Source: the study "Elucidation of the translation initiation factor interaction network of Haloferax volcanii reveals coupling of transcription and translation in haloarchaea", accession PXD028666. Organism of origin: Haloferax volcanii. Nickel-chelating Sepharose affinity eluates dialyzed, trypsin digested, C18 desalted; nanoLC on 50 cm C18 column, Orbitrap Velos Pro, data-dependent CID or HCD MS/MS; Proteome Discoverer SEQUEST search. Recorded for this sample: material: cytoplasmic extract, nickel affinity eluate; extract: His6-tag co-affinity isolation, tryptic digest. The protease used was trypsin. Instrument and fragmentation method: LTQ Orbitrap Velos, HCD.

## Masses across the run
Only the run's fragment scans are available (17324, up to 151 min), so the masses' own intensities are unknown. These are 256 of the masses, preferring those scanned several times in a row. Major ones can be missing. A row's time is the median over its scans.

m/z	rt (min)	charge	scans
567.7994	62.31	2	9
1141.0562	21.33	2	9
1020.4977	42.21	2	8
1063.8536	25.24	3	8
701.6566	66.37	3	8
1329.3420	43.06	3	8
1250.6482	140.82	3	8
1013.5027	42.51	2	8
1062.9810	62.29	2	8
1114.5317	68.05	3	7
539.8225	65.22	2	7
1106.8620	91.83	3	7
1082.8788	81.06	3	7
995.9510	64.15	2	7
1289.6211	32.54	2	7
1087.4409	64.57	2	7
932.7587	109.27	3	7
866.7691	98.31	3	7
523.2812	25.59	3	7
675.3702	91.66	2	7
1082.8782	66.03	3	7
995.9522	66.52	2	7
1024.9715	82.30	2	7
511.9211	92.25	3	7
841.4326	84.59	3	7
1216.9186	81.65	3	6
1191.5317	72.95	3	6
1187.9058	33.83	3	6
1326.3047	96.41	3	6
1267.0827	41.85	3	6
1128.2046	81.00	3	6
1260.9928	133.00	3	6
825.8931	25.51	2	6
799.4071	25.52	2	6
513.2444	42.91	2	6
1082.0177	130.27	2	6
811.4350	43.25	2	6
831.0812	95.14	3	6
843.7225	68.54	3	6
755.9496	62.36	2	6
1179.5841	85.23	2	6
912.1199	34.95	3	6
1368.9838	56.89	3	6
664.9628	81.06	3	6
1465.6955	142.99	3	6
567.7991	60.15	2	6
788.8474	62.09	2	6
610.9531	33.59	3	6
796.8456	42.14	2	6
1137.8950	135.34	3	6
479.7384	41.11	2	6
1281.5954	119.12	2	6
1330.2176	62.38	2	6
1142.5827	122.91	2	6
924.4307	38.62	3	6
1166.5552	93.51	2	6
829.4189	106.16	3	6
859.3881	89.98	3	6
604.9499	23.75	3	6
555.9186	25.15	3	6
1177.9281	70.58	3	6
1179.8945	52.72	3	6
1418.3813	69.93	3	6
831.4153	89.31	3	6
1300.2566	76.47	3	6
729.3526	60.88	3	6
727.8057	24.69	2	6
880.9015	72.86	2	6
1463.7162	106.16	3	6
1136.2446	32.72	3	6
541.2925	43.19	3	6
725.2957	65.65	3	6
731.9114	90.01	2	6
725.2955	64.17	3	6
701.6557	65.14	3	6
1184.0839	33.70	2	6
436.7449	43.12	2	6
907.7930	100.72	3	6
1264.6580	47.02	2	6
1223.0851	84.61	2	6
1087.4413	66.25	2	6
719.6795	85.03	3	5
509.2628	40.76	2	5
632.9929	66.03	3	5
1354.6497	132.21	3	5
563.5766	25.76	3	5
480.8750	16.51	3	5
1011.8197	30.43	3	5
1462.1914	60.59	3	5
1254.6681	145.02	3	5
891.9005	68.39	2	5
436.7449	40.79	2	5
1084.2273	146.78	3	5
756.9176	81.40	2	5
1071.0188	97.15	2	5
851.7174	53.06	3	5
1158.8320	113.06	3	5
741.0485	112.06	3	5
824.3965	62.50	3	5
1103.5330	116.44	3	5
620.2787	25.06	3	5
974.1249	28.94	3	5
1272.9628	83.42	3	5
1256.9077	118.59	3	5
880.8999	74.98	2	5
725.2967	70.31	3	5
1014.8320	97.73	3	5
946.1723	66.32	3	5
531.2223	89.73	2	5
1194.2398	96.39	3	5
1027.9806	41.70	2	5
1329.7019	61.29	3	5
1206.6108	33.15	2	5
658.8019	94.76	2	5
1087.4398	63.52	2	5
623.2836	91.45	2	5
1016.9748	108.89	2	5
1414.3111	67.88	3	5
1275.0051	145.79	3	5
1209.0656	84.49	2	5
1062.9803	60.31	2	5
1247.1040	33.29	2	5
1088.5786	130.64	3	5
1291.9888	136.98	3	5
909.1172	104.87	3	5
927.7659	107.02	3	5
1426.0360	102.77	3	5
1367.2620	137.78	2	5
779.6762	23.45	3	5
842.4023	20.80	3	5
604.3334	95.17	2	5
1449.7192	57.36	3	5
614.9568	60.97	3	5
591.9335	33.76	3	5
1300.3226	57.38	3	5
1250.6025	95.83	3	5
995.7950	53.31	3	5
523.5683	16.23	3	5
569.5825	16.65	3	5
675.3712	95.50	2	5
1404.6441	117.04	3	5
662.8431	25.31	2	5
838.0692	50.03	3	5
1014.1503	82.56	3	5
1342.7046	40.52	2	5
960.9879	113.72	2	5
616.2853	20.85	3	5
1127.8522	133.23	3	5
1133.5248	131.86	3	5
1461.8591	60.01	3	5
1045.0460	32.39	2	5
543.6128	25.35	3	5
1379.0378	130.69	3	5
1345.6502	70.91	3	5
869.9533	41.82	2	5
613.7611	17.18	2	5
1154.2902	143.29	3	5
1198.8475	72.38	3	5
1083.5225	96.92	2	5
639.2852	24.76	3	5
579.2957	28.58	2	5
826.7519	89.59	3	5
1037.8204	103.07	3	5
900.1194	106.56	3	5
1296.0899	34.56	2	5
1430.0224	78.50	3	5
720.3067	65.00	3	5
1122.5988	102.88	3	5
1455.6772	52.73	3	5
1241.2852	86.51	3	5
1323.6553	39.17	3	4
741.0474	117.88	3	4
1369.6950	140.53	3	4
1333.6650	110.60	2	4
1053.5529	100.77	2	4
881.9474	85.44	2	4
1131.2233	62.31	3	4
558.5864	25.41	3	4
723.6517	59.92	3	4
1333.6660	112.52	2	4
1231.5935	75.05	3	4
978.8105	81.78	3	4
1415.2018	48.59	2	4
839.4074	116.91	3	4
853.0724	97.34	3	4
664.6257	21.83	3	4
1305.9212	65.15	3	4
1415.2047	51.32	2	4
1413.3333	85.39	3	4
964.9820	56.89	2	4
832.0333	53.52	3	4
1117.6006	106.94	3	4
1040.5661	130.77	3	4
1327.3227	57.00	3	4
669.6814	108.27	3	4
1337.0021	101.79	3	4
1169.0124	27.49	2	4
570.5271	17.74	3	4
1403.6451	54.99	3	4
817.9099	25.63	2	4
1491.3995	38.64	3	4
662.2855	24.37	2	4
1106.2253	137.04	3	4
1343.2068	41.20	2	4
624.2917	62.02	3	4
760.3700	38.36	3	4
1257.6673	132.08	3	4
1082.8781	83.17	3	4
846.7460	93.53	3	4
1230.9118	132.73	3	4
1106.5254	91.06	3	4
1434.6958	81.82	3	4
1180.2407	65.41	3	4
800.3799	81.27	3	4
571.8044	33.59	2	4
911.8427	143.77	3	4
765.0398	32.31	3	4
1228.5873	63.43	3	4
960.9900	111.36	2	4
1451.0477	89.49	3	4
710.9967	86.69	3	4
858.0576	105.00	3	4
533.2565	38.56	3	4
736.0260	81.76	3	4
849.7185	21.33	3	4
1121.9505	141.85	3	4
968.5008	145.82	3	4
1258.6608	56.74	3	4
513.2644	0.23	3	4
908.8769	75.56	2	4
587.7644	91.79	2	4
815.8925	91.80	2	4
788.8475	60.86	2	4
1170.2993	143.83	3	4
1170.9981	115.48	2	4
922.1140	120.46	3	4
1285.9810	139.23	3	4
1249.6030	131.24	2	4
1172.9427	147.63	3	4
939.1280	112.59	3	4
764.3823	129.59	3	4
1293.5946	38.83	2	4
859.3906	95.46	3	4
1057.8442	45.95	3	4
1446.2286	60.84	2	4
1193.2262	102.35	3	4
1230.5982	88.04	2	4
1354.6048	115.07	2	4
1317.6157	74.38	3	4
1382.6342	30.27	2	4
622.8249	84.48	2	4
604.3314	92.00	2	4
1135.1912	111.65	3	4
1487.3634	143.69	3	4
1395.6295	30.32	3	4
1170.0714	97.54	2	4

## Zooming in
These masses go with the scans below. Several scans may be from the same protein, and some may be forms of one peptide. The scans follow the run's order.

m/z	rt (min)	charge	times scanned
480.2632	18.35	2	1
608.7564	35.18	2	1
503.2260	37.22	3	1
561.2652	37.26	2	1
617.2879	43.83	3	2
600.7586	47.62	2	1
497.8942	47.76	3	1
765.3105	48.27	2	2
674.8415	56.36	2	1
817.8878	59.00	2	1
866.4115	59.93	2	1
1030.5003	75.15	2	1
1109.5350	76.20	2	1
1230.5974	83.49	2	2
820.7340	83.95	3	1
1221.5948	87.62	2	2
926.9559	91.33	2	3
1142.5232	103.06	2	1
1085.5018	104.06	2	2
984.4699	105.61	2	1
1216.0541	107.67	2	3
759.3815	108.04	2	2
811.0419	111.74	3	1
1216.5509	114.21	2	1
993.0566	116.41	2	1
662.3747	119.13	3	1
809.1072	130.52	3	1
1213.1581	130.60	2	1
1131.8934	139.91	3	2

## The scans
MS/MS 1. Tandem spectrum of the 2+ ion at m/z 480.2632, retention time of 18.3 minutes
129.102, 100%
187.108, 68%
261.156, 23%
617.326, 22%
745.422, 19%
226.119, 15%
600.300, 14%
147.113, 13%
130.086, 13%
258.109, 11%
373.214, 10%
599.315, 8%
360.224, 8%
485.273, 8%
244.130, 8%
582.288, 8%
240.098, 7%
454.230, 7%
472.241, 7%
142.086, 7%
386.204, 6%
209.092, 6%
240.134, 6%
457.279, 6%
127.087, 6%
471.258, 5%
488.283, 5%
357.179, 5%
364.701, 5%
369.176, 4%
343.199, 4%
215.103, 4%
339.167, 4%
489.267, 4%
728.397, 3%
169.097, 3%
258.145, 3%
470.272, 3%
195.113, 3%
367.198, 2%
Peak identities: 147.113 [y1 +K], 261.156 [y2 +N], 360.224 [y3 +V], 488.283 [y4 +Q], 617.326 [y5 +E], 745.422 [y6 +K], 373.214 [y6^2], 215.103 [b2 +DV], 343.199 [b3 +K], 472.241 [b4 +E], 600.300 [b5 +Q], 129.102 [y1-H2O], 130.086 [y1-NH3], 244.130 [y2-NH3], 470.272 [y4-H2O], 599.315 [y5-H2O], 728.397 [y6-NH3], 364.701 [y6-NH3^2], 454.230 [b4-H2O], 582.288 [b5-H2O], 187.108 [a2], 471.258 [precursor-H2O^2], 240.098 [internal EQ-H2O], 240.134 [internal KE-H2O], 258.109 [internal EQ], 258.145 [internal KE], 339.167 [internal EQV-H2O], 357.179 [internal EQV], 386.204 [internal KEQ], 485.273 [internal VKEQ]
Proposed peptides:
#1 DVKEQVNK [0.99]

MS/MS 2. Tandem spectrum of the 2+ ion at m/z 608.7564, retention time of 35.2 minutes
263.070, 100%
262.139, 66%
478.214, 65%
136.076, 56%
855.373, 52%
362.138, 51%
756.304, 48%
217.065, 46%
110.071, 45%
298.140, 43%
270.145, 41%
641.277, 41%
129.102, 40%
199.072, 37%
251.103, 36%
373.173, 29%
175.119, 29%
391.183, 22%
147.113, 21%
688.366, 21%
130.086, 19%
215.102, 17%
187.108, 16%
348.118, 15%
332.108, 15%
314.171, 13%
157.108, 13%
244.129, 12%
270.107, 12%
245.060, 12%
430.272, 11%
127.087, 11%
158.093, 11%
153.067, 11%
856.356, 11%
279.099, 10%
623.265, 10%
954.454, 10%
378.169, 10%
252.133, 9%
Peak identities: 147.113 [y1 +K], 262.139 [y2 +D], 391.183 [y3 +E], 478.214 [y4 +S], 641.277 [y5 +Y], 756.304 [y6 +D], 855.373 [y7 +V], 263.070 [b2 +M(ox)D], 362.138 [b3 +V], 129.102 [y1-H2O], 130.086 [y1-NH3], 244.129 [y2-H2O], 373.173 [y3-H2O], 623.265 [y5-H2O], 199.072 [b2-CH4SO], 245.060 [b2-H2O], 298.140 [b3-CH4SO], 187.108 [internal DV-CO], 215.102 [internal DV], 251.103 [internal YS], 279.099 [internal DY], 314.171 [internal DVV], 332.108 [internal SED], 378.169 [internal VDY], 136.076 [Imm-Y]
Proposed peptides:
#1 M(ox)DVVDYSEDK [0.99]

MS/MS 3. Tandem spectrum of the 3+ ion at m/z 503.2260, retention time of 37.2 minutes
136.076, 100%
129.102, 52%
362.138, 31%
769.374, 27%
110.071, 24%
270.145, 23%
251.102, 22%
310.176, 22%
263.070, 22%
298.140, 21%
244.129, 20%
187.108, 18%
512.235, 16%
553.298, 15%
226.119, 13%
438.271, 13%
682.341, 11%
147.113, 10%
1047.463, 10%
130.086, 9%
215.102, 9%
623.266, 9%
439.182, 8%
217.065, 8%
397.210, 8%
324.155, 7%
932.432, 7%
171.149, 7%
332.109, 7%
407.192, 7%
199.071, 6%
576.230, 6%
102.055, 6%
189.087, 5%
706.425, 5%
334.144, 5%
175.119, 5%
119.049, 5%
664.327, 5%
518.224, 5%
Compared with scan 2, the neutral mass is about 291.16 Da heavier. Shared peaks include scan 2's b2, b3 and y1. Shifted by that mass: that scan's y2 to 553.298 (y4 here), y3 to 682.341 (y5 here), y4 to 769.374 (y6 here), y5 to 932.432 (y7 here), y6 to 1047.463 (y8 here).
Peak identities: 147.113 [y1 +K], 310.176 [y2 +Y], 438.271 [y3 +K], 553.298 [y4 +D], 682.341 [y5 +E], 769.374 [y6 +S], 932.432 [y7 +Y], 1047.463 [y8 +D], 263.070 [b2 +M(ox)D], 362.138 [b3 +V], 576.230 [b5 +VD], 129.102 [y1-H2O], 130.086 [y1-NH3], 664.327 [y5-H2O], 199.071 [b2-CH4SO], 298.140 [b3-CH4SO], 397.210 [b4-CH4SO], 512.235 [b5-CH4SO], 334.144 [a3], 187.108 [internal DV-CO], 215.102 [internal DV], 244.129 [internal DK], 251.102 [internal YS], 332.109 [internal SED], 407.192 [internal DKY], 102.055 [Imm-E], 136.076 [Imm-Y]
Proposed peptides:
#1 M(ox)DVVDYSEDKYK [0.99]

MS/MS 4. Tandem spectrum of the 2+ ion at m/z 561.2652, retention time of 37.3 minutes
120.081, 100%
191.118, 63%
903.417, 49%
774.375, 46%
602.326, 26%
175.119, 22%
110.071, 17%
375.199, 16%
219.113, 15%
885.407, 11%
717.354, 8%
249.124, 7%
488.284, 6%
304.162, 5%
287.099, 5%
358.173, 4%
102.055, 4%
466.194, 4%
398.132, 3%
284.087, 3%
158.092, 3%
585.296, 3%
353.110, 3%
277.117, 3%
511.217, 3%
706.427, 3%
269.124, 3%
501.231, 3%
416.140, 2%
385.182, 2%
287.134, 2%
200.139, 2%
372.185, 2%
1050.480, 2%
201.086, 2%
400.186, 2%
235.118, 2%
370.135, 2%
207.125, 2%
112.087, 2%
Peak identities: 175.119 [y1 +R], 304.162 [y2 +E], 375.199 [y3 +A], 488.284 [y4 +I], 602.326 [y5 +N], 717.354 [y6 +D], 774.375 [y7 +G], 903.417 [y8 +E], 1050.480 [y9 +F], 219.113 [b2 +AF], 158.092 [y1-NH3], 287.134 [y2-NH3], 358.173 [y3-NH3], 585.296 [y5-NH3], 885.407 [y8-H2O], 191.118 [a2], 201.086 [internal AE], 249.124 [internal FE-CO], 277.117 [internal FE], 287.099 [internal GDN], 400.186 [internal GDNI], 416.140 [internal EGDN], 102.055 [Imm-E], 112.087 [Imm-R-NH3], 120.081 [Imm-F]
Proposed peptides:
#1 AFEGDNIAER [0.99]

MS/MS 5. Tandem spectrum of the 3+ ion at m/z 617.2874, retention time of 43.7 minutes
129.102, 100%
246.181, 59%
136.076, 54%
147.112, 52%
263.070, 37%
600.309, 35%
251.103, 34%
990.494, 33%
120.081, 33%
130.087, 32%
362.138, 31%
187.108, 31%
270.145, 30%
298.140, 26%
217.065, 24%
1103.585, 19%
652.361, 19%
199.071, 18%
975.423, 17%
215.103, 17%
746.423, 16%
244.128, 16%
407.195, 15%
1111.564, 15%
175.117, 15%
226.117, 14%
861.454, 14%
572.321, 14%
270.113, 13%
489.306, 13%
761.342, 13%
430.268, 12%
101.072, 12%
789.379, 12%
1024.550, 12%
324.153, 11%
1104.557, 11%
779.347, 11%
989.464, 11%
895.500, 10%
Relative to scan 3, this peptide measures about 342.18 Da heavier. Shared peaks include that scan's b2, b3 and y1. Moved by the same mass: scan 3's y2 to 652.361 (y5 here), y4 to 895.500 (y7 here), y6 to 1111.564 (y9 here).
Peak identities: 147.112 [y1 +K], 246.181 [y2 +V], 489.306 [y4 +KD], 652.361 [y5 +Y], 895.500 [y7 +DK], 1024.550 [y8 +E], 1111.564 [y9 +S], 263.070 [b2 +M(ox)D], 362.138 [b3 +V], 129.102 [y1-H2O], 130.087 [y1-NH3], 199.071 [b2-CH4SO], 298.140 [b3-CH4SO], 407.195 [internal DKY], 136.076 [Imm-Y]
Proposed peptides:
#1 M(ox)DVVDYSEDKYKDVK [0.99]

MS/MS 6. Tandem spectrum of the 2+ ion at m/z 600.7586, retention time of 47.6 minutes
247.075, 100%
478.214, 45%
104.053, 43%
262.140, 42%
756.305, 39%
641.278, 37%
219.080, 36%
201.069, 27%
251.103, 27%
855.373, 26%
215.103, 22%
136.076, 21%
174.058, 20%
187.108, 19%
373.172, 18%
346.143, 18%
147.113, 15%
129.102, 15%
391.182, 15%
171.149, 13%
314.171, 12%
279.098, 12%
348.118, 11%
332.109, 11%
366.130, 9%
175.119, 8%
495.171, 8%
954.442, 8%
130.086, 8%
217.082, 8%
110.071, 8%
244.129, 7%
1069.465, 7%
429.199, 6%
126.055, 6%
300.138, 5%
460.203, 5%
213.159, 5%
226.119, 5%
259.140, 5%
Compared with scan 2, the neutral mass is about 16.00 Da lighter. Recurring here: that scan's y1, y2, y3, y4, y5, y6 and y7. Moved by the same mass: that scan's b2 to 247.075, b3 to 346.143.
Peak identities: 147.113 [y1 +K], 262.140 [y2 +D], 391.182 [y3 +E], 478.214 [y4 +S], 641.278 [y5 +Y], 756.305 [y6 +D], 855.373 [y7 +V], 954.442 [y8 +V], 1069.465 [y9 +D], 247.075 [b2 +MD], 346.143 [b3 +V], 129.102 [y1-H2O], 130.086 [y1-NH3], 244.129 [y2-H2O], 373.172 [y3-H2O], 460.203 [y4-H2O], 219.080 [a2], 187.108 [internal DV-CO], 215.103 [internal DV], 217.082 [internal SE], 251.103 [internal YS], 279.098 [internal DY], 314.171 [internal DVV], 332.109 [internal SED], 348.118 [internal DYS-H2O], 366.130 [internal DYS], 429.199 [internal DVVD], 495.171 [internal DYSE], 104.053 [Imm-M], 136.076 [Imm-Y]
Proposed peptides:
#1 MDVVDYSEDK [0.99]

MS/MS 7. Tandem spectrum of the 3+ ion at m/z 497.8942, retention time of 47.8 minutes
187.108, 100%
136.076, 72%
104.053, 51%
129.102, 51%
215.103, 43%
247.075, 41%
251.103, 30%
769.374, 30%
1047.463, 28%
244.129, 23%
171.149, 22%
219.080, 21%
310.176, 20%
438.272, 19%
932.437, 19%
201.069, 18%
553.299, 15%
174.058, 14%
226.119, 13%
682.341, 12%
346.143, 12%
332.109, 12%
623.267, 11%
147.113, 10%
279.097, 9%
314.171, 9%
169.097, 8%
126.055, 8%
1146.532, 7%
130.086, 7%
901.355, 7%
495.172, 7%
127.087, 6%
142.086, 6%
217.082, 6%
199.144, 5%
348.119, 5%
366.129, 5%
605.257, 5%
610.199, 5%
Compared with scan 3, the neutral mass is about 16.00 Da lighter. Recurring here: that scan's y1, y2, y3, y4, y5, y6, y7 and y8. Shifted by that mass: scan 3's b2 to 247.075, b3 to 346.143.
Peak identities: 147.113 [y1 +K], 310.176 [y2 +Y], 438.272 [y3 +K], 553.299 [y4 +D], 682.341 [y5 +E], 769.374 [y6 +S], 932.437 [y7 +Y], 1047.463 [y8 +D], 1146.532 [y9 +V], 247.075 [b2 +MD], 346.143 [b3 +V], 129.102 [y1-H2O], 130.086 [y1-NH3], 219.080 [a2], 171.149 [internal VV-CO], 187.108 [internal DV-CO], 199.144 [internal VV], 215.103 [internal DV], 217.082 [internal SE], 244.129 [internal DK], 251.103 [internal YS], 279.097 [internal DY], 314.171 [internal DVV], 332.109 [internal SED], 348.119 [internal DYS-H2O], 366.129 [internal DYS], 495.172 [internal DYSE], 104.053 [Imm-M], 136.076 [Imm-Y]
Proposed peptides:
#1 MDVVDYSEDKYK [0.99]

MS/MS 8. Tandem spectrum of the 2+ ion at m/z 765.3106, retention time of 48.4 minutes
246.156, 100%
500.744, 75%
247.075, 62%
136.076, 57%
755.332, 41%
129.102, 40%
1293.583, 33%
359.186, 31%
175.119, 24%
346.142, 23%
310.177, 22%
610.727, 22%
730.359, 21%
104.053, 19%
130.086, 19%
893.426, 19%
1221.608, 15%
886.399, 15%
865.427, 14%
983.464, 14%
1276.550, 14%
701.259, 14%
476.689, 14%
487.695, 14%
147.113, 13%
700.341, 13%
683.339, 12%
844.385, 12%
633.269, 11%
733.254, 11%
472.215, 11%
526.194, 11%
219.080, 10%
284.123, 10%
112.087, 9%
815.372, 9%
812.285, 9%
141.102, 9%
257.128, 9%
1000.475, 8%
Peak identities: 147.113 [y1 +K], 310.177 [y2 +Y], 247.075 [b2 +MD], 346.142 [b3 +V], 610.727 [b10^2], 129.102 [y1-H2O], 130.086 [y1-NH3], 633.269 [y10-H2O^2], 219.080 [a2], 104.053 [Imm-M], 136.076 [Imm-Y]
Proposed peptides:
#1 MDVVDYSEDKYK plus a calcium ion in place of two protons (+37.947 Da), site not determined [0.40]
#2 none of these [0.60]

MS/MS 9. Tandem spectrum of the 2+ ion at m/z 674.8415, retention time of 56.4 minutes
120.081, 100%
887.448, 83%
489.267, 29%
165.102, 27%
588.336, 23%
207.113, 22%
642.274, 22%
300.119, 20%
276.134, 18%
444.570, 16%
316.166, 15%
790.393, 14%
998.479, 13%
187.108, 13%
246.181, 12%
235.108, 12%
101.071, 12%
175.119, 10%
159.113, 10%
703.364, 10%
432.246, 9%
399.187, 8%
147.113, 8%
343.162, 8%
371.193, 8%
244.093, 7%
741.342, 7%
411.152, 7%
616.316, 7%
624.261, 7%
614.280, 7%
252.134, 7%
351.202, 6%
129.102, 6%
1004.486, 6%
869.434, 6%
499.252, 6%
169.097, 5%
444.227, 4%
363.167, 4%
Peak identities: 147.113 [y1 +K], 246.181 [y2 +V], 432.246 [y4 +GE], 489.267 [y5 +G], 588.336 [y6 +V], 703.364 [y7 +D], 790.393 [y8 +S], 887.448 [y9 +P], 444.227 [y9^2], 187.108 [b2 +VS], 129.102 [y1-H2O], 869.434 [y9-H2O], 998.479 [y10-NH3], 499.252 [y10-H2O^2], 169.097 [b2-H2O], 316.166 [b3-H2O], 159.113 [a2], 207.113 [internal SF-CO], 235.108 [internal SF], 244.093 [internal GGE], 276.134 [internal FQ], 300.119 [internal PSD], 343.162 [internal VGGE], 363.167 [internal SFQ], 399.187 [internal PSDV], 101.071 [Imm-Q], 120.081 [Imm-F]
Proposed peptides:
#1 VSFQPSDVGGEVK [0.99]

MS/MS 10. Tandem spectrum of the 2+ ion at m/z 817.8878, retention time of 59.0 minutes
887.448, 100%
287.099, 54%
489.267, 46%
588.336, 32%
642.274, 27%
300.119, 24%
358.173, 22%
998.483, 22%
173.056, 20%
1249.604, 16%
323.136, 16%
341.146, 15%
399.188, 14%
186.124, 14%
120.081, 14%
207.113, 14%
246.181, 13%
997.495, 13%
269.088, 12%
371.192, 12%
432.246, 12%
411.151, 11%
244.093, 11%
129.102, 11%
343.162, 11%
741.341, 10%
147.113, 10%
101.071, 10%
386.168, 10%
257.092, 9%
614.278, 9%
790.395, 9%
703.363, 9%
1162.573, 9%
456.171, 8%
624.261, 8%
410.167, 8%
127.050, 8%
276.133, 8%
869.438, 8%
Relative to scan 9, the neutral mass is about 286.09 Da heavier. Recurring here: scan 9's y1, y2, y4, y5, y6, y7, y8 and y9.
Peak identities: 147.113 [y1 +K], 246.181 [y2 +V], 432.246 [y4 +GE], 489.267 [y5 +G], 588.336 [y6 +V], 703.363 [y7 +D], 790.395 [y8 +S], 887.448 [y9 +P], 1162.573 [y11 +FQ], 1249.604 [y12 +S], 173.056 [b2 +GD], 287.099 [b3 +N], 386.168 [b4 +V], 129.102 [y1-H2O], 869.438 [y9-H2O], 997.495 [y10-H2O], 998.483 [y10-NH3], 269.088 [b3-H2O], 456.171 [b5-NH3], 358.173 [a4], 244.093 [internal GGE], 276.133 [internal FQ], 300.119 [internal PSD], 343.162 [internal VGGE], 399.188 [internal PSDV], 101.071 [Imm-Q], 120.081 [Imm-F]
Proposed peptides:
#1 GDNVSFQPSDVGGEVK [0.99]

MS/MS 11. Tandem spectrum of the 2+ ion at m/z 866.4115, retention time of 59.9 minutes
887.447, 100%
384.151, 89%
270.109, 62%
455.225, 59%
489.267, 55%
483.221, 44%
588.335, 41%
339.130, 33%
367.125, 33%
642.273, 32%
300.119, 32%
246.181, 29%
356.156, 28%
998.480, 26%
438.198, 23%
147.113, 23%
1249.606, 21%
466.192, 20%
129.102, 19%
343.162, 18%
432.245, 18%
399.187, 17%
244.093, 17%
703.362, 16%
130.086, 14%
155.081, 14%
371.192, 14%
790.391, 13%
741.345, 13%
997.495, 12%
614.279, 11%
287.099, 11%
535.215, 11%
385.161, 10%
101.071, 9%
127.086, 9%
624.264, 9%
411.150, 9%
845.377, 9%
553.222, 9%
Compared with scan 10, the neutral mass is about 97.05 Da heavier. The peaks in common include that scan's y2, y4, y5, y6, y7, y8, y9 and y12. Moved by the same mass: scan 10's b2 to 270.109 (b3 here), b3 to 384.151 (b4 here), b4 to 483.221 (b5 here).
Peak identities: 147.113 [y1 +K], 246.181 [y2 +V], 432.245 [y4 +GE], 489.267 [y5 +G], 588.335 [y6 +V], 703.362 [y7 +D], 790.391 [y8 +S], 887.447 [y9 +P], 1249.606 [y12 +SFQ], 155.081 [b2 +PG], 270.109 [b3 +D], 384.151 [b4 +N], 483.221 [b5 +V], 845.377 [b8 +SFQ], 129.102 [y1-H2O], 130.086 [y1-NH3], 997.495 [y10-H2O], 998.480 [y10-NH3], 367.125 [b4-NH3], 466.192 [b5-NH3], 553.222 [b6-NH3], 127.086 [a2], 356.156 [a4], 455.225 [a5], 244.093 [internal GGE], 287.099 [internal GDN], 300.119 [internal PSD], 343.162 [internal VGGE], 399.187 [internal PSDV], 101.071 [Imm-Q]
Proposed peptides:
#1 PGDNVSFQPSDVGGEVK [0.99]

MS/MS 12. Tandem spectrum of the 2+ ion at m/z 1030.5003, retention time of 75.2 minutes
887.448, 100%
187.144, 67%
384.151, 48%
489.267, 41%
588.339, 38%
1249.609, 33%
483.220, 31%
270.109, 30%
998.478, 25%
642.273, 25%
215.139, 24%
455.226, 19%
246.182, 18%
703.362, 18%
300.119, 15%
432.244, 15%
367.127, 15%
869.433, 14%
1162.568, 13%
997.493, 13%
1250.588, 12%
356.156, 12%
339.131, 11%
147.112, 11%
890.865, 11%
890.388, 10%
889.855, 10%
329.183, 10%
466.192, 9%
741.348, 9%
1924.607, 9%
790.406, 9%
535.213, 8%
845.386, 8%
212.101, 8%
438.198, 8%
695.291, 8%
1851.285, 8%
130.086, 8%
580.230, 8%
Against scan 11, the neutral mass is about 328.18 Da heavier. The peaks in common include that scan's y1, y2, y4, y5, y6, y7, y9 and y12.
Peak identities: 147.112 [y1 +K], 246.182 [y2 +V], 432.244 [y4 +GE], 489.267 [y5 +G], 588.339 [y6 +V], 703.362 [y7 +D], 887.448 [y9 +PS], 1162.568 [y11 +FQ], 1249.609 [y12 +S], 215.139 [b2 +TL], 329.183 [b3 +N], 130.086 [y1-NH3], 869.433 [y9-H2O], 997.493 [y10-H2O], 998.478 [y10-NH3], 187.144 [a2], 212.101 [internal NP], 270.109 [internal PGD], 300.119 [internal PSD], 384.151 [internal NPGD], 483.220 [internal PGDNV]
Proposed peptides:
#1 TLNPGDNVSFQPSDVGGEVK [0.99]

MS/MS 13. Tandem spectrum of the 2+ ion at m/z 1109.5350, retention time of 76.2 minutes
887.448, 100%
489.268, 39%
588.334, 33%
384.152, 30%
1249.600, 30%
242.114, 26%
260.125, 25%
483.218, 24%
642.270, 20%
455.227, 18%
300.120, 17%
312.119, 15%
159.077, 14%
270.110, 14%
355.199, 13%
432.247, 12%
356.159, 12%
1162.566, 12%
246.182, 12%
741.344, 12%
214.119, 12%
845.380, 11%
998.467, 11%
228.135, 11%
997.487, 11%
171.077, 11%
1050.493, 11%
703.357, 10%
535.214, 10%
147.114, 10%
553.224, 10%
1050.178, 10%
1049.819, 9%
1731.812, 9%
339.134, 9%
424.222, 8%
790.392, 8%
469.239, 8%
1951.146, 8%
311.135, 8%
Compared with scan 12, the neutral mass is about 158.07 Da heavier. Shared peaks include that scan's y2, y4, y5, y6, y7, y9, y11 and y12.
Peak identities: 147.114 [y1 +K], 246.182 [y2 +V], 432.247 [y4 +GE], 489.268 [y5 +G], 588.334 [y6 +V], 703.357 [y7 +D], 790.392 [y8 +S], 887.448 [y9 +P], 1162.566 [y11 +FQ], 1249.600 [y12 +S], 1731.812 [y17], 159.077 [b2 +TG], 260.125 [b3 +T], 997.487 [y10-H2O], 998.467 [y10-NH3], 1050.493 [y21-NH3^2], 242.114 [b3-H2O], 355.199 [b4-H2O], 469.239 [b5-H2O], 214.119 [internal NV], 228.135 [internal LN], 270.110 [internal PGD], 300.120 [internal PSD], 384.152 [internal NPGD], 483.218 [internal PGDNV]
Proposed peptides:
#1 TGTLNPGDNVSFQPSDVGGEVK [0.99]

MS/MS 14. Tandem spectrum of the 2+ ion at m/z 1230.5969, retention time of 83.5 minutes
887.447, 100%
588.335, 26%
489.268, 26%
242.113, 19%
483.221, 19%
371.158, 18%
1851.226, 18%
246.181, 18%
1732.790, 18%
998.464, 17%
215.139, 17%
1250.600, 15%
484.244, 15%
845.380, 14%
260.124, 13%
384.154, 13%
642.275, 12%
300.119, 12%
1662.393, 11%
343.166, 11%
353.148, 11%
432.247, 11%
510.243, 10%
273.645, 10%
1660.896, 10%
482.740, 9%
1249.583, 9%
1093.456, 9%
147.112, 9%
Compared with scan 13, the neutral mass is about 242.12 Da heavier. The peaks in common include that scan's y1, y2, y4, y5, y6 and y9.
Peak identities: 147.112 [y1 +K], 246.181 [y2 +V], 432.247 [y4 +GE], 489.268 [y5 +G], 588.335 [y6 +V], 887.447 [y9 +PSD], 998.464 [b10], 484.244 [b5-H2O], 215.139 [a2], 242.113 [internal TGT-H2O], 260.124 [internal TGT], 300.119 [internal PSD], 384.154 [internal NPGD], 483.221 [internal PGDNV]
Proposed peptides:
#1 IETGTLNPGDNVSFQPSDVGGEVK [0.90]

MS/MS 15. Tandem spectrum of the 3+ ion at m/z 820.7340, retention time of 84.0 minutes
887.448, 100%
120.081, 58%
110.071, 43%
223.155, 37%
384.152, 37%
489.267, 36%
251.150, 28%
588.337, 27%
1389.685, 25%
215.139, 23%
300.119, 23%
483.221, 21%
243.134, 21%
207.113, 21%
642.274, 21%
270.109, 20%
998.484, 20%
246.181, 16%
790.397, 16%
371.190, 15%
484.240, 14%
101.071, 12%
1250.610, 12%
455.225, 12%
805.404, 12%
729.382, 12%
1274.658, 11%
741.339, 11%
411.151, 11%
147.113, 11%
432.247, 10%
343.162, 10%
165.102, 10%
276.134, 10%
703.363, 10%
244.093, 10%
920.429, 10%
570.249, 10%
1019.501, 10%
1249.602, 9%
The same neutral mass as scan 14, in a different charge state and at about the same time. The peaks in common include that scan's b10, y1, y2, y4, y5, y6 and y9.
Peak identities: 147.113 [y1 +K], 246.181 [y2 +V], 432.247 [y4 +GE], 489.267 [y5 +G], 588.337 [y6 +V], 703.363 [y7 +D], 790.397 [y8 +S], 887.448 [y9 +P], 1249.602 [y12 +SFQ], 243.134 [b2 +IE], 729.382 [b7], 998.484 [b10 +PGD], 484.240 [b5-H2O], 215.139 [a2], 244.093 [internal GGE], 270.109 [internal PGD], 276.134 [internal FQ], 300.119 [internal PSD], 343.162 [internal VGGE], 384.152 [internal NPGD], 483.221 [internal PGDNV], 570.249 [internal PGDNVS], 101.071 [Imm-Q], 120.081 [Imm-F], 1250.610 [y12 13C]
Proposed peptides:
#1 IETGTLNPGDNVSFQPSDVGGEVK [0.99]

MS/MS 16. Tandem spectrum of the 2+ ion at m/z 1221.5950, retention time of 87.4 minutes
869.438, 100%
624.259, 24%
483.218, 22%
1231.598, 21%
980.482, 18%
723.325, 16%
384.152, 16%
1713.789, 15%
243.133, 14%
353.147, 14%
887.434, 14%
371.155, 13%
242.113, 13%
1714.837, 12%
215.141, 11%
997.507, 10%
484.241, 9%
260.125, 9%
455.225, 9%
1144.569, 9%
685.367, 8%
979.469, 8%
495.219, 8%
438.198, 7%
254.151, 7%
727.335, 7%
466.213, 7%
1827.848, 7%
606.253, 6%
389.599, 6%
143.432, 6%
Peak identities: 869.438 [y9], 997.507 [y10 +Q], 1144.569 [y11 +F], 1231.598 [y12 +S], 1713.789 [y17], 1827.848 [y18 +N], 243.133 [b2 +IE], 979.469 [y10-H2O], 484.241 [b5-H2O], 980.482 [b10-H2O], 215.141 [a2], 242.113 [internal TGT-H2O], 260.125 [internal TGT], 384.152 [internal NPGD], 438.198 [internal PSD(-h2o)VG], 483.218 [internal PGDNV], 495.219 [internal PSD(-h2o)VGG]
Proposed peptides:
#1 IETGTLNPGDNVSFQPSD(-h2o)VGGEVK [0.25]
#2 IETGTLNPGDNVSFQPSDVGGE(-h2o)VK [0.10]
#3 IETGTLNPGDNVSFQPS(-h2o)DVGGEVK [0.05]
#4 none of these [0.60]

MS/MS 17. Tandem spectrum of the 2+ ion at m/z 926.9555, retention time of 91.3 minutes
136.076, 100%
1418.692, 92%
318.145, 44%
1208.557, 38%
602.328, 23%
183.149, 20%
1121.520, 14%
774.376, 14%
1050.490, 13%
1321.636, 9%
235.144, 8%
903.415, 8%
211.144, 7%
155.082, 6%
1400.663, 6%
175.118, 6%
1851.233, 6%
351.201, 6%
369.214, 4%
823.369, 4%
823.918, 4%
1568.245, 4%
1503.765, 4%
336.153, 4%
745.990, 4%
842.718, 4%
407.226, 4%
Relative to scan 4, this peptide measures about 731.38 Da heavier. The peaks in common include scan 4's y1, y5, y7, y8 and y9.
Peak identities: 175.118 [y1 +R], 602.328 [y5], 774.376 [y7 +GD], 903.415 [y8 +E], 1050.490 [y9 +F], 1121.520 [y10 +A], 1208.557 [y11 +S], 1321.636 [y12 +I], 1418.692 [y13 +P], 336.153 [b3 +ATY], 1400.663 [y13-H2O], 155.082 [b2-H2O], 318.145 [b3-H2O], 183.149 [internal PI-CO], 211.144 [internal PI], 369.214 [internal PISA], 136.076 [Imm-Y]
Proposed peptides:
#1 ATYVPISAFEGDNIAER [0.99]

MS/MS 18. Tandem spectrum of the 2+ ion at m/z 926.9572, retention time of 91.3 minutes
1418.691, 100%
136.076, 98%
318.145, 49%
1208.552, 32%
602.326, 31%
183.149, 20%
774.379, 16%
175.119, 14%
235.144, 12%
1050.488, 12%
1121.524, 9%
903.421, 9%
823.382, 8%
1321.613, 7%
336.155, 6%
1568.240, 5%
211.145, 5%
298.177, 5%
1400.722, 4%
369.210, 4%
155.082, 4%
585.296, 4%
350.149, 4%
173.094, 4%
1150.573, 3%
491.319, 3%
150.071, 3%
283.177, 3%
The same precursor as scan 17 and at about the same time. Shared peaks include that scan's y1, y5, y7, y8, y9, y10, y11 and y13.
Peak identities: 175.119 [y1 +R], 602.326 [y5], 774.379 [y7 +GD], 903.421 [y8 +E], 1050.488 [y9 +F], 1121.524 [y10 +A], 1208.552 [y11 +S], 1418.691 [y13 +PI], 173.094 [b2 +AT], 336.155 [b3 +Y], 585.296 [y5-NH3], 155.082 [b2-H2O], 318.145 [b3-H2O], 183.149 [internal PI-CO], 211.145 [internal PI], 298.177 [internal PIS], 136.076 [Imm-Y]
Proposed peptides:
#1 ATYVPISAFEGDNIAER [0.99]

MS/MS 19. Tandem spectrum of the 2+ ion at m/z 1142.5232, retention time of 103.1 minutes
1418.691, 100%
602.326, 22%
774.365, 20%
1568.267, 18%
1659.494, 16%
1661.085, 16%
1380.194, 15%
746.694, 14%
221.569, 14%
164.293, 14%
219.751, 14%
Compared with scan 18, this peptide measures about 431.13 Da heavier. The peaks in common include that scan's y5, y7 and y13.
Peak identities: 602.326 [y5], 774.365 [y7 +GD], 1418.691 [y13]
Proposed peptides:
#1 NSDDATYVPISAFEGDNIAER [0.60]
#2 none of these [0.40]

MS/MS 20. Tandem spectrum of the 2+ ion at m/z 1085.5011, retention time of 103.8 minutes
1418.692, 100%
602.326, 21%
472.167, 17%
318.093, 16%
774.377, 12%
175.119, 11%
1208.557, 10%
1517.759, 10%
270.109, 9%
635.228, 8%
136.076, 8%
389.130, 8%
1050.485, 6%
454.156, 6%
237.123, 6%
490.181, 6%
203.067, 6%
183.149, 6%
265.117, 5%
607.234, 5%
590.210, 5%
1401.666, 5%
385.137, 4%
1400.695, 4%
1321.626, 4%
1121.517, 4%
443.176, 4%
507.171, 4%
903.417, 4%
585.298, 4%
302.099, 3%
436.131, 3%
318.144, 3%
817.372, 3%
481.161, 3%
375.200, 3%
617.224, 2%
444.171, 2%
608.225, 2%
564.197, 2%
Against scan 18, the neutral mass is about 317.09 Da heavier. The peaks in common include that scan's y1, y5, y7, y8, y9, y10, y11 and y13. Moved by the same mass: scan 18's b2 to 490.181 (b5 here).
Peak identities: 175.119 [y1 +R], 375.200 [y3 +AE], 602.326 [y5 +NI], 774.377 [y7 +GD], 903.417 [y8 +E], 1050.485 [y9 +F], 1121.517 [y10 +A], 1208.557 [y11 +S], 1418.692 [y13 +PI], 1517.759 [y14 +V], 203.067 [b2 +SD], 318.093 [b3 +D], 389.130 [b4 +A], 490.181 [b5 +T], 585.298 [y5-NH3], 1401.666 [y13-NH3], 472.167 [b5-H2O], 635.228 [b6-H2O], 237.123 [internal TY-CO], 265.117 [internal TY], 302.099 [internal DDA], 136.076 [Imm-Y]
Proposed peptides:
#1 SDDATYVPISAFEGDNIAER [0.99]

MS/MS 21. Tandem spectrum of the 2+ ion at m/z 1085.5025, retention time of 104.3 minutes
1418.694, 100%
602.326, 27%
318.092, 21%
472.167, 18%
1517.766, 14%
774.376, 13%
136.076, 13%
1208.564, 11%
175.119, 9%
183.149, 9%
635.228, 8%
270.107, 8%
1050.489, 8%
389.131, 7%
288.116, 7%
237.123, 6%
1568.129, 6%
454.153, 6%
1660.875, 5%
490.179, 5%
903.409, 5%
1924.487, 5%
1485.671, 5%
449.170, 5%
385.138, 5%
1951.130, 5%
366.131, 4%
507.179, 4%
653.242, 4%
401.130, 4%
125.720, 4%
Same precursor as scan 20 and at about the same time. The peaks in common include scan 20's b5, y1, y5, y7, y9, y11, y13 and y14.
Peak identities: 175.119 [y1 +R], 602.326 [y5], 774.376 [y7 +GD], 1050.489 [y9 +FE], 1208.564 [y11 +SA], 1418.694 [y13 +PI], 1517.766 [y14 +V], 318.092 [b3 +SDD], 389.131 [b4 +A], 490.179 [b5 +T], 653.242 [b6 +Y], 472.167 [b5-H2O], 635.228 [b6-H2O], 449.170 [internal FEGD], 136.076 [Imm-Y]
Proposed peptides:
#1 SDDATYVPISAFEGDNIAER [0.99]

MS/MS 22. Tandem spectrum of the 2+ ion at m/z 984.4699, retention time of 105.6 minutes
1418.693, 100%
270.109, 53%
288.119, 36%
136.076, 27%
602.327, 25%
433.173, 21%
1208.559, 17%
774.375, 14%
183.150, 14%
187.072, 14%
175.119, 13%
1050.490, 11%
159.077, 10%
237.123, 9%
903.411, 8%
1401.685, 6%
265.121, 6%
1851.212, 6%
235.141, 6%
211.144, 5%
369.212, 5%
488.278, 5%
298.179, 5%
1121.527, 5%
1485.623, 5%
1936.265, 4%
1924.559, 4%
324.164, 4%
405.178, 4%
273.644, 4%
Relative to scan 18, the neutral mass is about 115.03 Da heavier. Recurring here: that scan's y1, y5, y7, y8, y9, y10, y11 and y13. Shifted by that mass: scan 18's b2 to 288.119 (b3 here).
Peak identities: 175.119 [y1 +R], 488.278 [y4 +IAE], 602.327 [y5 +N], 774.375 [y7 +GD], 903.411 [y8 +E], 1050.490 [y9 +F], 1121.527 [y10 +A], 1208.559 [y11 +S], 1418.693 [y13 +PI], 187.072 [b2 +DA], 288.119 [b3 +T], 270.109 [b3-H2O], 433.173 [b4-H2O], 159.077 [a2], 183.150 [internal PI-CO], 211.144 [internal PI], 237.123 [internal TY-CO], 265.121 [internal TY], 298.179 [internal PIS], 369.212 [internal PISA], 405.178 [internal AFEG], 136.076 [Imm-Y]
Proposed peptides:
#1 DATYVPISAFEGDNIAER [0.99]

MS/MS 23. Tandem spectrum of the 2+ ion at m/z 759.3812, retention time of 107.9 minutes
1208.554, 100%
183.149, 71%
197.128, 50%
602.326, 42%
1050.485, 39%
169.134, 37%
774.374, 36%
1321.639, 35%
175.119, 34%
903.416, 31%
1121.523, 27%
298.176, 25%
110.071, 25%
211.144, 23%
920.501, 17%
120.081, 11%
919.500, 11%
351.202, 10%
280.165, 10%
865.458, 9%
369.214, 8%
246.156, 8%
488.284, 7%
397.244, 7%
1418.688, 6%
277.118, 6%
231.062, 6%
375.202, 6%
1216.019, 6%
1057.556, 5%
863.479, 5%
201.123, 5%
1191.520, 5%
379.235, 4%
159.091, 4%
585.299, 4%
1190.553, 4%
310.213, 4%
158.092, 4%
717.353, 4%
Against scan 17, the neutral mass is about 335.15 Da lighter. The peaks in common include scan 17's y5, y7, y8, y9, y10, y11, y12 and y13.
Peak identities: 175.119 [y1 +R], 375.202 [y3 +AE], 488.284 [y4 +I], 602.326 [y5 +N], 717.353 [y6 +D], 774.374 [y7 +G], 903.416 [y8 +E], 1050.485 [y9 +F], 1121.523 [y10 +A], 1208.554 [y11 +S], 1321.639 [y12 +I], 1418.688 [y13 +P], 197.128 [b2 +VP], 310.213 [b3 +I], 397.244 [b4 +S], 158.092 [y1-NH3], 585.299 [y5-NH3], 1190.553 [y11-H2O], 1191.520 [y11-NH3], 379.235 [b4-H2O], 169.134 [a2], 183.149 [internal PI-CO], 201.123 [internal IS], 211.144 [internal PI], 277.118 [internal FE], 280.165 [internal PIS-H2O], 298.176 [internal PIS], 369.214 [internal PISA], 120.081 [Imm-F]
Proposed peptides:
#1 VPISAFEGDNIAER [0.99]

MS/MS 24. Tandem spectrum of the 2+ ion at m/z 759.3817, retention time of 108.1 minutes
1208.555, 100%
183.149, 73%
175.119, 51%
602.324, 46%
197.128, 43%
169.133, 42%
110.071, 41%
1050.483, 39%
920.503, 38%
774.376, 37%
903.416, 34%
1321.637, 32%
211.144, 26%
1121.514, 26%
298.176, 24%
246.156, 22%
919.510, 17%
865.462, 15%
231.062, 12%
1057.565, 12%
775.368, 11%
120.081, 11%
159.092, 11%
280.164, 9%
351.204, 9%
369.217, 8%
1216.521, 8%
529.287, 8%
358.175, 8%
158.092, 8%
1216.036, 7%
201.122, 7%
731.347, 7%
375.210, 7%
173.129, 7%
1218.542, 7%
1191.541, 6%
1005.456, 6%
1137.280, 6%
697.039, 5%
Same precursor as scan 23 and at about the same time. Shared peaks include that scan's y1, y5, y7, y8, y9, y10, y11 and y12.
Peak identities: 175.119 [y1 +R], 602.324 [y5], 774.376 [y7 +GD], 903.416 [y8 +E], 1050.483 [y9 +F], 1121.514 [y10 +A], 1208.555 [y11 +S], 1321.637 [y12 +I], 197.128 [b2 +VP], 158.092 [y1-NH3], 358.175 [y3-NH3], 169.133 [a2], 173.129 [internal IS-CO], 183.149 [internal PI-CO], 201.122 [internal IS], 211.144 [internal PI], 280.164 [internal PIS-H2O], 298.176 [internal PIS], 120.081 [Imm-F]
Proposed peptides:
#1 VPISAFEGDNIAER [0.99]

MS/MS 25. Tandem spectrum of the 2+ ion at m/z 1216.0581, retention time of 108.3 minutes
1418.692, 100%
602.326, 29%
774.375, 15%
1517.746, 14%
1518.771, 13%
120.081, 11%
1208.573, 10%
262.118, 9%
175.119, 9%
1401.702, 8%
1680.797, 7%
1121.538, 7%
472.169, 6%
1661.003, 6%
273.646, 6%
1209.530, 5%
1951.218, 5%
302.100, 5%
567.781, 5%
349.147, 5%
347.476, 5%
Relative to scan 21, this peptide measures about 261.11 Da heavier. Shared peaks include scan 21's y1, y5, y7, y11, y13 and y14.
Peak identities: 175.119 [y1 +R], 602.326 [y5], 774.375 [y7 +GD], 1121.538 [y10 +AFE], 1208.573 [y11 +S], 1418.692 [y13 +PI], 1517.746 [y14 +V], 1680.797 [y15 +Y], 262.118 [b2 +FN], 349.147 [b3 +S], 302.100 [internal DDA], 120.081 [Imm-F]
Proposed peptides:
#1 FNSDDATYVPISAFEGDNIAER [0.90]

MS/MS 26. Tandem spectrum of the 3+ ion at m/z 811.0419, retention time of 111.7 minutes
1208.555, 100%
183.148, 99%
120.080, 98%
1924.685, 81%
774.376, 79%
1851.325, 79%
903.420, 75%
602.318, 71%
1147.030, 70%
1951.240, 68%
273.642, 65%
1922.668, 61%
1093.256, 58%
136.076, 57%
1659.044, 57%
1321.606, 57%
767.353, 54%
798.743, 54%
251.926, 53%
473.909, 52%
Same neutral mass as scan 25, in a different charge state, but 3 min later. The peaks in common include that scan's y5, y7 and y11.
Peak identities: 602.318 [y5], 774.376 [y7 +GD], 903.420 [y8 +E], 1208.555 [y11 +SAF], 120.080 [Imm-F], 136.076 [Imm-Y]
Proposed peptides:
#1 FNSDDATYVPISAFEGDNIAER [0.60]
#2 none of these [0.40]

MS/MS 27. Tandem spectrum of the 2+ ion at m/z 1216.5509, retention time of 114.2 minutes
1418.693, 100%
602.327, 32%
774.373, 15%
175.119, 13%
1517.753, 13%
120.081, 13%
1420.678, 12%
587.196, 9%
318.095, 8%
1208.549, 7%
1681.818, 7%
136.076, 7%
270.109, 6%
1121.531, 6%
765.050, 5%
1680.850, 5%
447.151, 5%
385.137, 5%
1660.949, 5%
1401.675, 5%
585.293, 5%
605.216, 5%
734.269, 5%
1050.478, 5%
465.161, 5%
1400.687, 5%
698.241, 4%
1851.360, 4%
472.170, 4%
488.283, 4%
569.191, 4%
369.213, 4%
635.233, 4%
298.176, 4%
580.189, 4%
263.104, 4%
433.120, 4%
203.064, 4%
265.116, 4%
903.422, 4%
Relative to scan 25, the neutral mass is about 0.99 Da heavier. Shared peaks include that scan's y1, y5, y7, y10, y11, y13 and y14. Shifted by that mass: scan 25's b2 to 263.104.
Peak identities: 175.119 [y1 +R], 488.283 [y4 +IAE], 602.327 [y5 +N], 774.373 [y7 +GD], 903.422 [y8 +E], 1050.478 [y9 +F], 1121.531 [y10 +A], 1208.549 [y11 +S], 1418.693 [y13 +PI], 1517.753 [y14 +V], 1680.850 [y15 +Y], 263.104 [b2 +FN(deam)], 465.161 [b4 +SD], 580.189 [b5 +D], 585.293 [y5-NH3], 1400.687 [y13-H2O], 1401.675 [y13-NH3], 447.151 [b4-H2O], 734.269 [b7-H2O], 203.064 [internal N(deam)S], 265.116 [internal TY], 298.176 [internal PIS], 318.095 [internal N(deam)SD], 369.213 [internal PISA], 433.120 [internal N(deam)SDD], 120.081 [Imm-F], 136.076 [Imm-Y]
Proposed peptides:
#1 FN(deam)SDDATYVPISAFEGDNIAER [0.95]

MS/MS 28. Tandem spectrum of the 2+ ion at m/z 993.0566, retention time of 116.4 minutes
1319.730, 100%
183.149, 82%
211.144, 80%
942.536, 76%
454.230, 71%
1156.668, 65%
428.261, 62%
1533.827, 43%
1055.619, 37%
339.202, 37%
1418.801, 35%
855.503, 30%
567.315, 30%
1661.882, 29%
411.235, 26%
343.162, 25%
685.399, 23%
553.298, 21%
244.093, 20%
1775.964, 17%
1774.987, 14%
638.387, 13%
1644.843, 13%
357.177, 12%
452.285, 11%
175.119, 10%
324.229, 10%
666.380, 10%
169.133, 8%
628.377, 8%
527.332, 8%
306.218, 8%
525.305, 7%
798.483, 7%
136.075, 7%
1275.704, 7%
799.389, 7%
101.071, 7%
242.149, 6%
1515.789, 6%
Peak identities: 175.119 [y1 +R], 428.261 [y4 +PVG], 527.332 [y5 +V], 628.377 [y6 +T], 685.399 [y7 +G], 798.483 [y8 +I], 855.503 [y9 +G], 942.536 [y10 +S], 1055.619 [y11 +I], 1156.668 [y12 +T], 1319.730 [y13 +Y], 1418.801 [y14 +V], 1533.827 [y15 +D], 1661.882 [y16 +Q], 211.144 [b2 +LP], 324.229 [b3 +I], 452.285 [b4 +Q], 567.315 [b5 +D], 666.380 [b6 +V], 411.235 [y4-NH3], 306.218 [b3-H2O], 183.149 [a2], 638.387 [a6], 242.149 [internal IQ], 244.093 [internal QD], 339.202 [internal PIQ], 343.162 [internal QDV], 357.177 [internal IQD], 454.230 [internal PIQD], 553.298 [internal PIQDV], 101.071 [Imm-Q], 136.075 [Imm-Y]
Proposed peptides:
#1 LPIQDVYTISGIGTVPVGR [0.99]

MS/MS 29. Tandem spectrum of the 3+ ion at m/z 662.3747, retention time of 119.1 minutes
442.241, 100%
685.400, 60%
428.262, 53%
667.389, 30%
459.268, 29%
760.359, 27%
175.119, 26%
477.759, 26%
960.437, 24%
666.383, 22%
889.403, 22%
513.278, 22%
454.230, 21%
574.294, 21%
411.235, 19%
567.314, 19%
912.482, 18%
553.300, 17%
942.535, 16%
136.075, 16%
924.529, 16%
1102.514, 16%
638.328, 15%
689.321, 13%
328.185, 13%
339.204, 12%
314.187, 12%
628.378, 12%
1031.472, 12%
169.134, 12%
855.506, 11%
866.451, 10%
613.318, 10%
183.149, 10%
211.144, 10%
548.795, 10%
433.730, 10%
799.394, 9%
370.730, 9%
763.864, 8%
The same neutral mass as scan 28, at another charge, but 3 min later. Recurring here: scan 28's b5, b6, y1, y4, y6, y7, y9 and y10.
Peak identities: 175.119 [y1 +R], 428.262 [y4 +PVG], 628.378 [y6 +TV], 685.400 [y7 +G], 855.506 [y9 +GI], 942.535 [y10 +S], 211.144 [b2 +LP], 567.314 [b5 +IQD], 666.383 [b6 +V], 411.235 [y4-NH3], 667.389 [y7-H2O], 924.529 [y10-H2O], 912.482 [b8-H2O], 183.149 [a2], 339.204 [internal PIQ], 454.230 [internal PIQD], 553.300 [internal PIQDV], 136.075 [Imm-Y]
Proposed peptides:
#1 LPIQDVYTISGIGTVPVGR [0.99]

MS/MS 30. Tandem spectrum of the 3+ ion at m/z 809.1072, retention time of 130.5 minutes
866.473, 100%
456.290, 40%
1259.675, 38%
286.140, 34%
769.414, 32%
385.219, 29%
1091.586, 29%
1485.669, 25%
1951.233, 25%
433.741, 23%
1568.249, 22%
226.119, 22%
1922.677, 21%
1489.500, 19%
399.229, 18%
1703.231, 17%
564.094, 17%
Peak identities: 456.290 [y4], 769.414 [y7 +PTD], 385.219 [y7^2], 866.473 [y8 +P], 433.741 [y8^2], 1091.586 [y10 +PQ], 1259.675 [y12 +PA], 286.140 [b3 +GDI], 399.229 [b4 +L], 226.119 [internal PQ]
Proposed peptides:
#1 GDILLEALNNLPAPQPPTDAPLR [0.90]

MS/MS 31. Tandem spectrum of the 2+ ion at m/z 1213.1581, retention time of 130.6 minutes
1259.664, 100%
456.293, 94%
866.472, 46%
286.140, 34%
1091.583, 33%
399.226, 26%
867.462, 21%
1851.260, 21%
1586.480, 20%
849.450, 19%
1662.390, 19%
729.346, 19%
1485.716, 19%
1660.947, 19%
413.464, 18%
The same neutral mass as scan 30, at another charge and at about the same time. Shared peaks include that scan's b3, b4, y4, y8, y10 and y12.
Peak identities: 456.293 [y4], 866.472 [y8], 1091.583 [y10 +PQ], 1259.664 [y12 +PA], 286.140 [b3 +GDI], 399.226 [b4 +L], 849.450 [y8-NH3]
Proposed peptides:
#1 GDILLEALNNLPAPQPPTDAPLR [0.90]

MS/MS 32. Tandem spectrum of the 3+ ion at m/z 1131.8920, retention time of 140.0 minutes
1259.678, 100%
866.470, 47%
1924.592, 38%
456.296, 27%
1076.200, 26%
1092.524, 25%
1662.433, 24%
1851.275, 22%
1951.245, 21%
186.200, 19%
Relative to scan 31, this peptide measures about 968.35 Da heavier. Shared peaks include scan 31's y4, y8 and y12.
Peak identities: 456.296 [y4], 866.470 [y8], 1259.678 [y12]
Proposed peptides:
#1 SDNTSWYDGDILLEALNNLPAPQPPTDAPLR [0.60]
#2 none of these [0.40]

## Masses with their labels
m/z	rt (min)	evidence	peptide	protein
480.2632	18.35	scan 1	DVKEQVNK	tuf
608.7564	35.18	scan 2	M(ox)DVVDYSEDK	tuf
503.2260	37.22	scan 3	M(ox)DVVDYSEDKYK	tuf
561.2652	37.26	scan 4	AFEGDNIAER	tuf
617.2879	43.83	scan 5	M(ox)DVVDYSEDKYKDVK	tuf
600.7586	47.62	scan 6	MDVVDYSEDK	tuf
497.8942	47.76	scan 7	MDVVDYSEDKYK	tuf
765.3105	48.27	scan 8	MDVVDYSEDKYK with a calcium ion in place of two protons (+37.947 Da) (unlocalised) (only a guess)	tuf, if the peptide is right
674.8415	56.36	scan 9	VSFQPSDVGGEVK	tuf
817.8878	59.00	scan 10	GDNVSFQPSDVGGEVK	tuf
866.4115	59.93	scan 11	PGDNVSFQPSDVGGEVK	tuf
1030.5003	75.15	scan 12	TLNPGDNVSFQPSDVGGEVK	tuf
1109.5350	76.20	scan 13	TGTLNPGDNVSFQPSDVGGEVK	tuf
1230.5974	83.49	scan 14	IETGTLNPGDNVSFQPSDVGGEVK	tuf
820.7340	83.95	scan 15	IETGTLNPGDNVSFQPSDVGGEVK	tuf
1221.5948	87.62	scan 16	IETGTLNPGDNVSFQPSD(-h2o)VGGEVK (only a guess)	tuf, if the peptide is right
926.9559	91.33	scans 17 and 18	ATYVPISAFEGDNIAER	tuf
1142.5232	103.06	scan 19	NSDDATYVPISAFEGDNIAER (uncertain)	tuf, if the peptide is right
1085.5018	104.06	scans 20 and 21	SDDATYVPISAFEGDNIAER	tuf
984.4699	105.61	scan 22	DATYVPISAFEGDNIAER	tuf
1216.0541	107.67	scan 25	FNSDDATYVPISAFEGDNIAER	tuf
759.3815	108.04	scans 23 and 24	VPISAFEGDNIAER	tuf
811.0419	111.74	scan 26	FNSDDATYVPISAFEGDNIAER (uncertain)	tuf, if the peptide is right
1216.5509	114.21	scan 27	FN(deam)SDDATYVPISAFEGDNIAER	tuf
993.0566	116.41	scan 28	LPIQDVYTISGIGTVPVGR	tuf
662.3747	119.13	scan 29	LPIQDVYTISGIGTVPVGR	tuf
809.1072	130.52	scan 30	GDILLEALNNLPAPQPPTDAPLR	tuf
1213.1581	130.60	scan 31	GDILLEALNNLPAPQPPTDAPLR	tuf
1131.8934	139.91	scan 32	SDNTSWYDGDILLEALNNLPAPQPPTDAPLR (uncertain)	tuf, if the peptide is right

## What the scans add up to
- Scans 1, 2, 3, 4, 5, 6, 7, 9, 10, 11, 12, 13, 14, 15, 17, 18, 20, 21, 22, 23, 24, 25, 27, 28, 29, 30 and 31: 18 peptides of Elongation factor 1-alpha (tuf, A0A6C0USX6). These scans cover residues 147-166, 173-194 and 203-268 of its 421 residues. Scans 8, 16, 19, 26 and 32 may belong here too.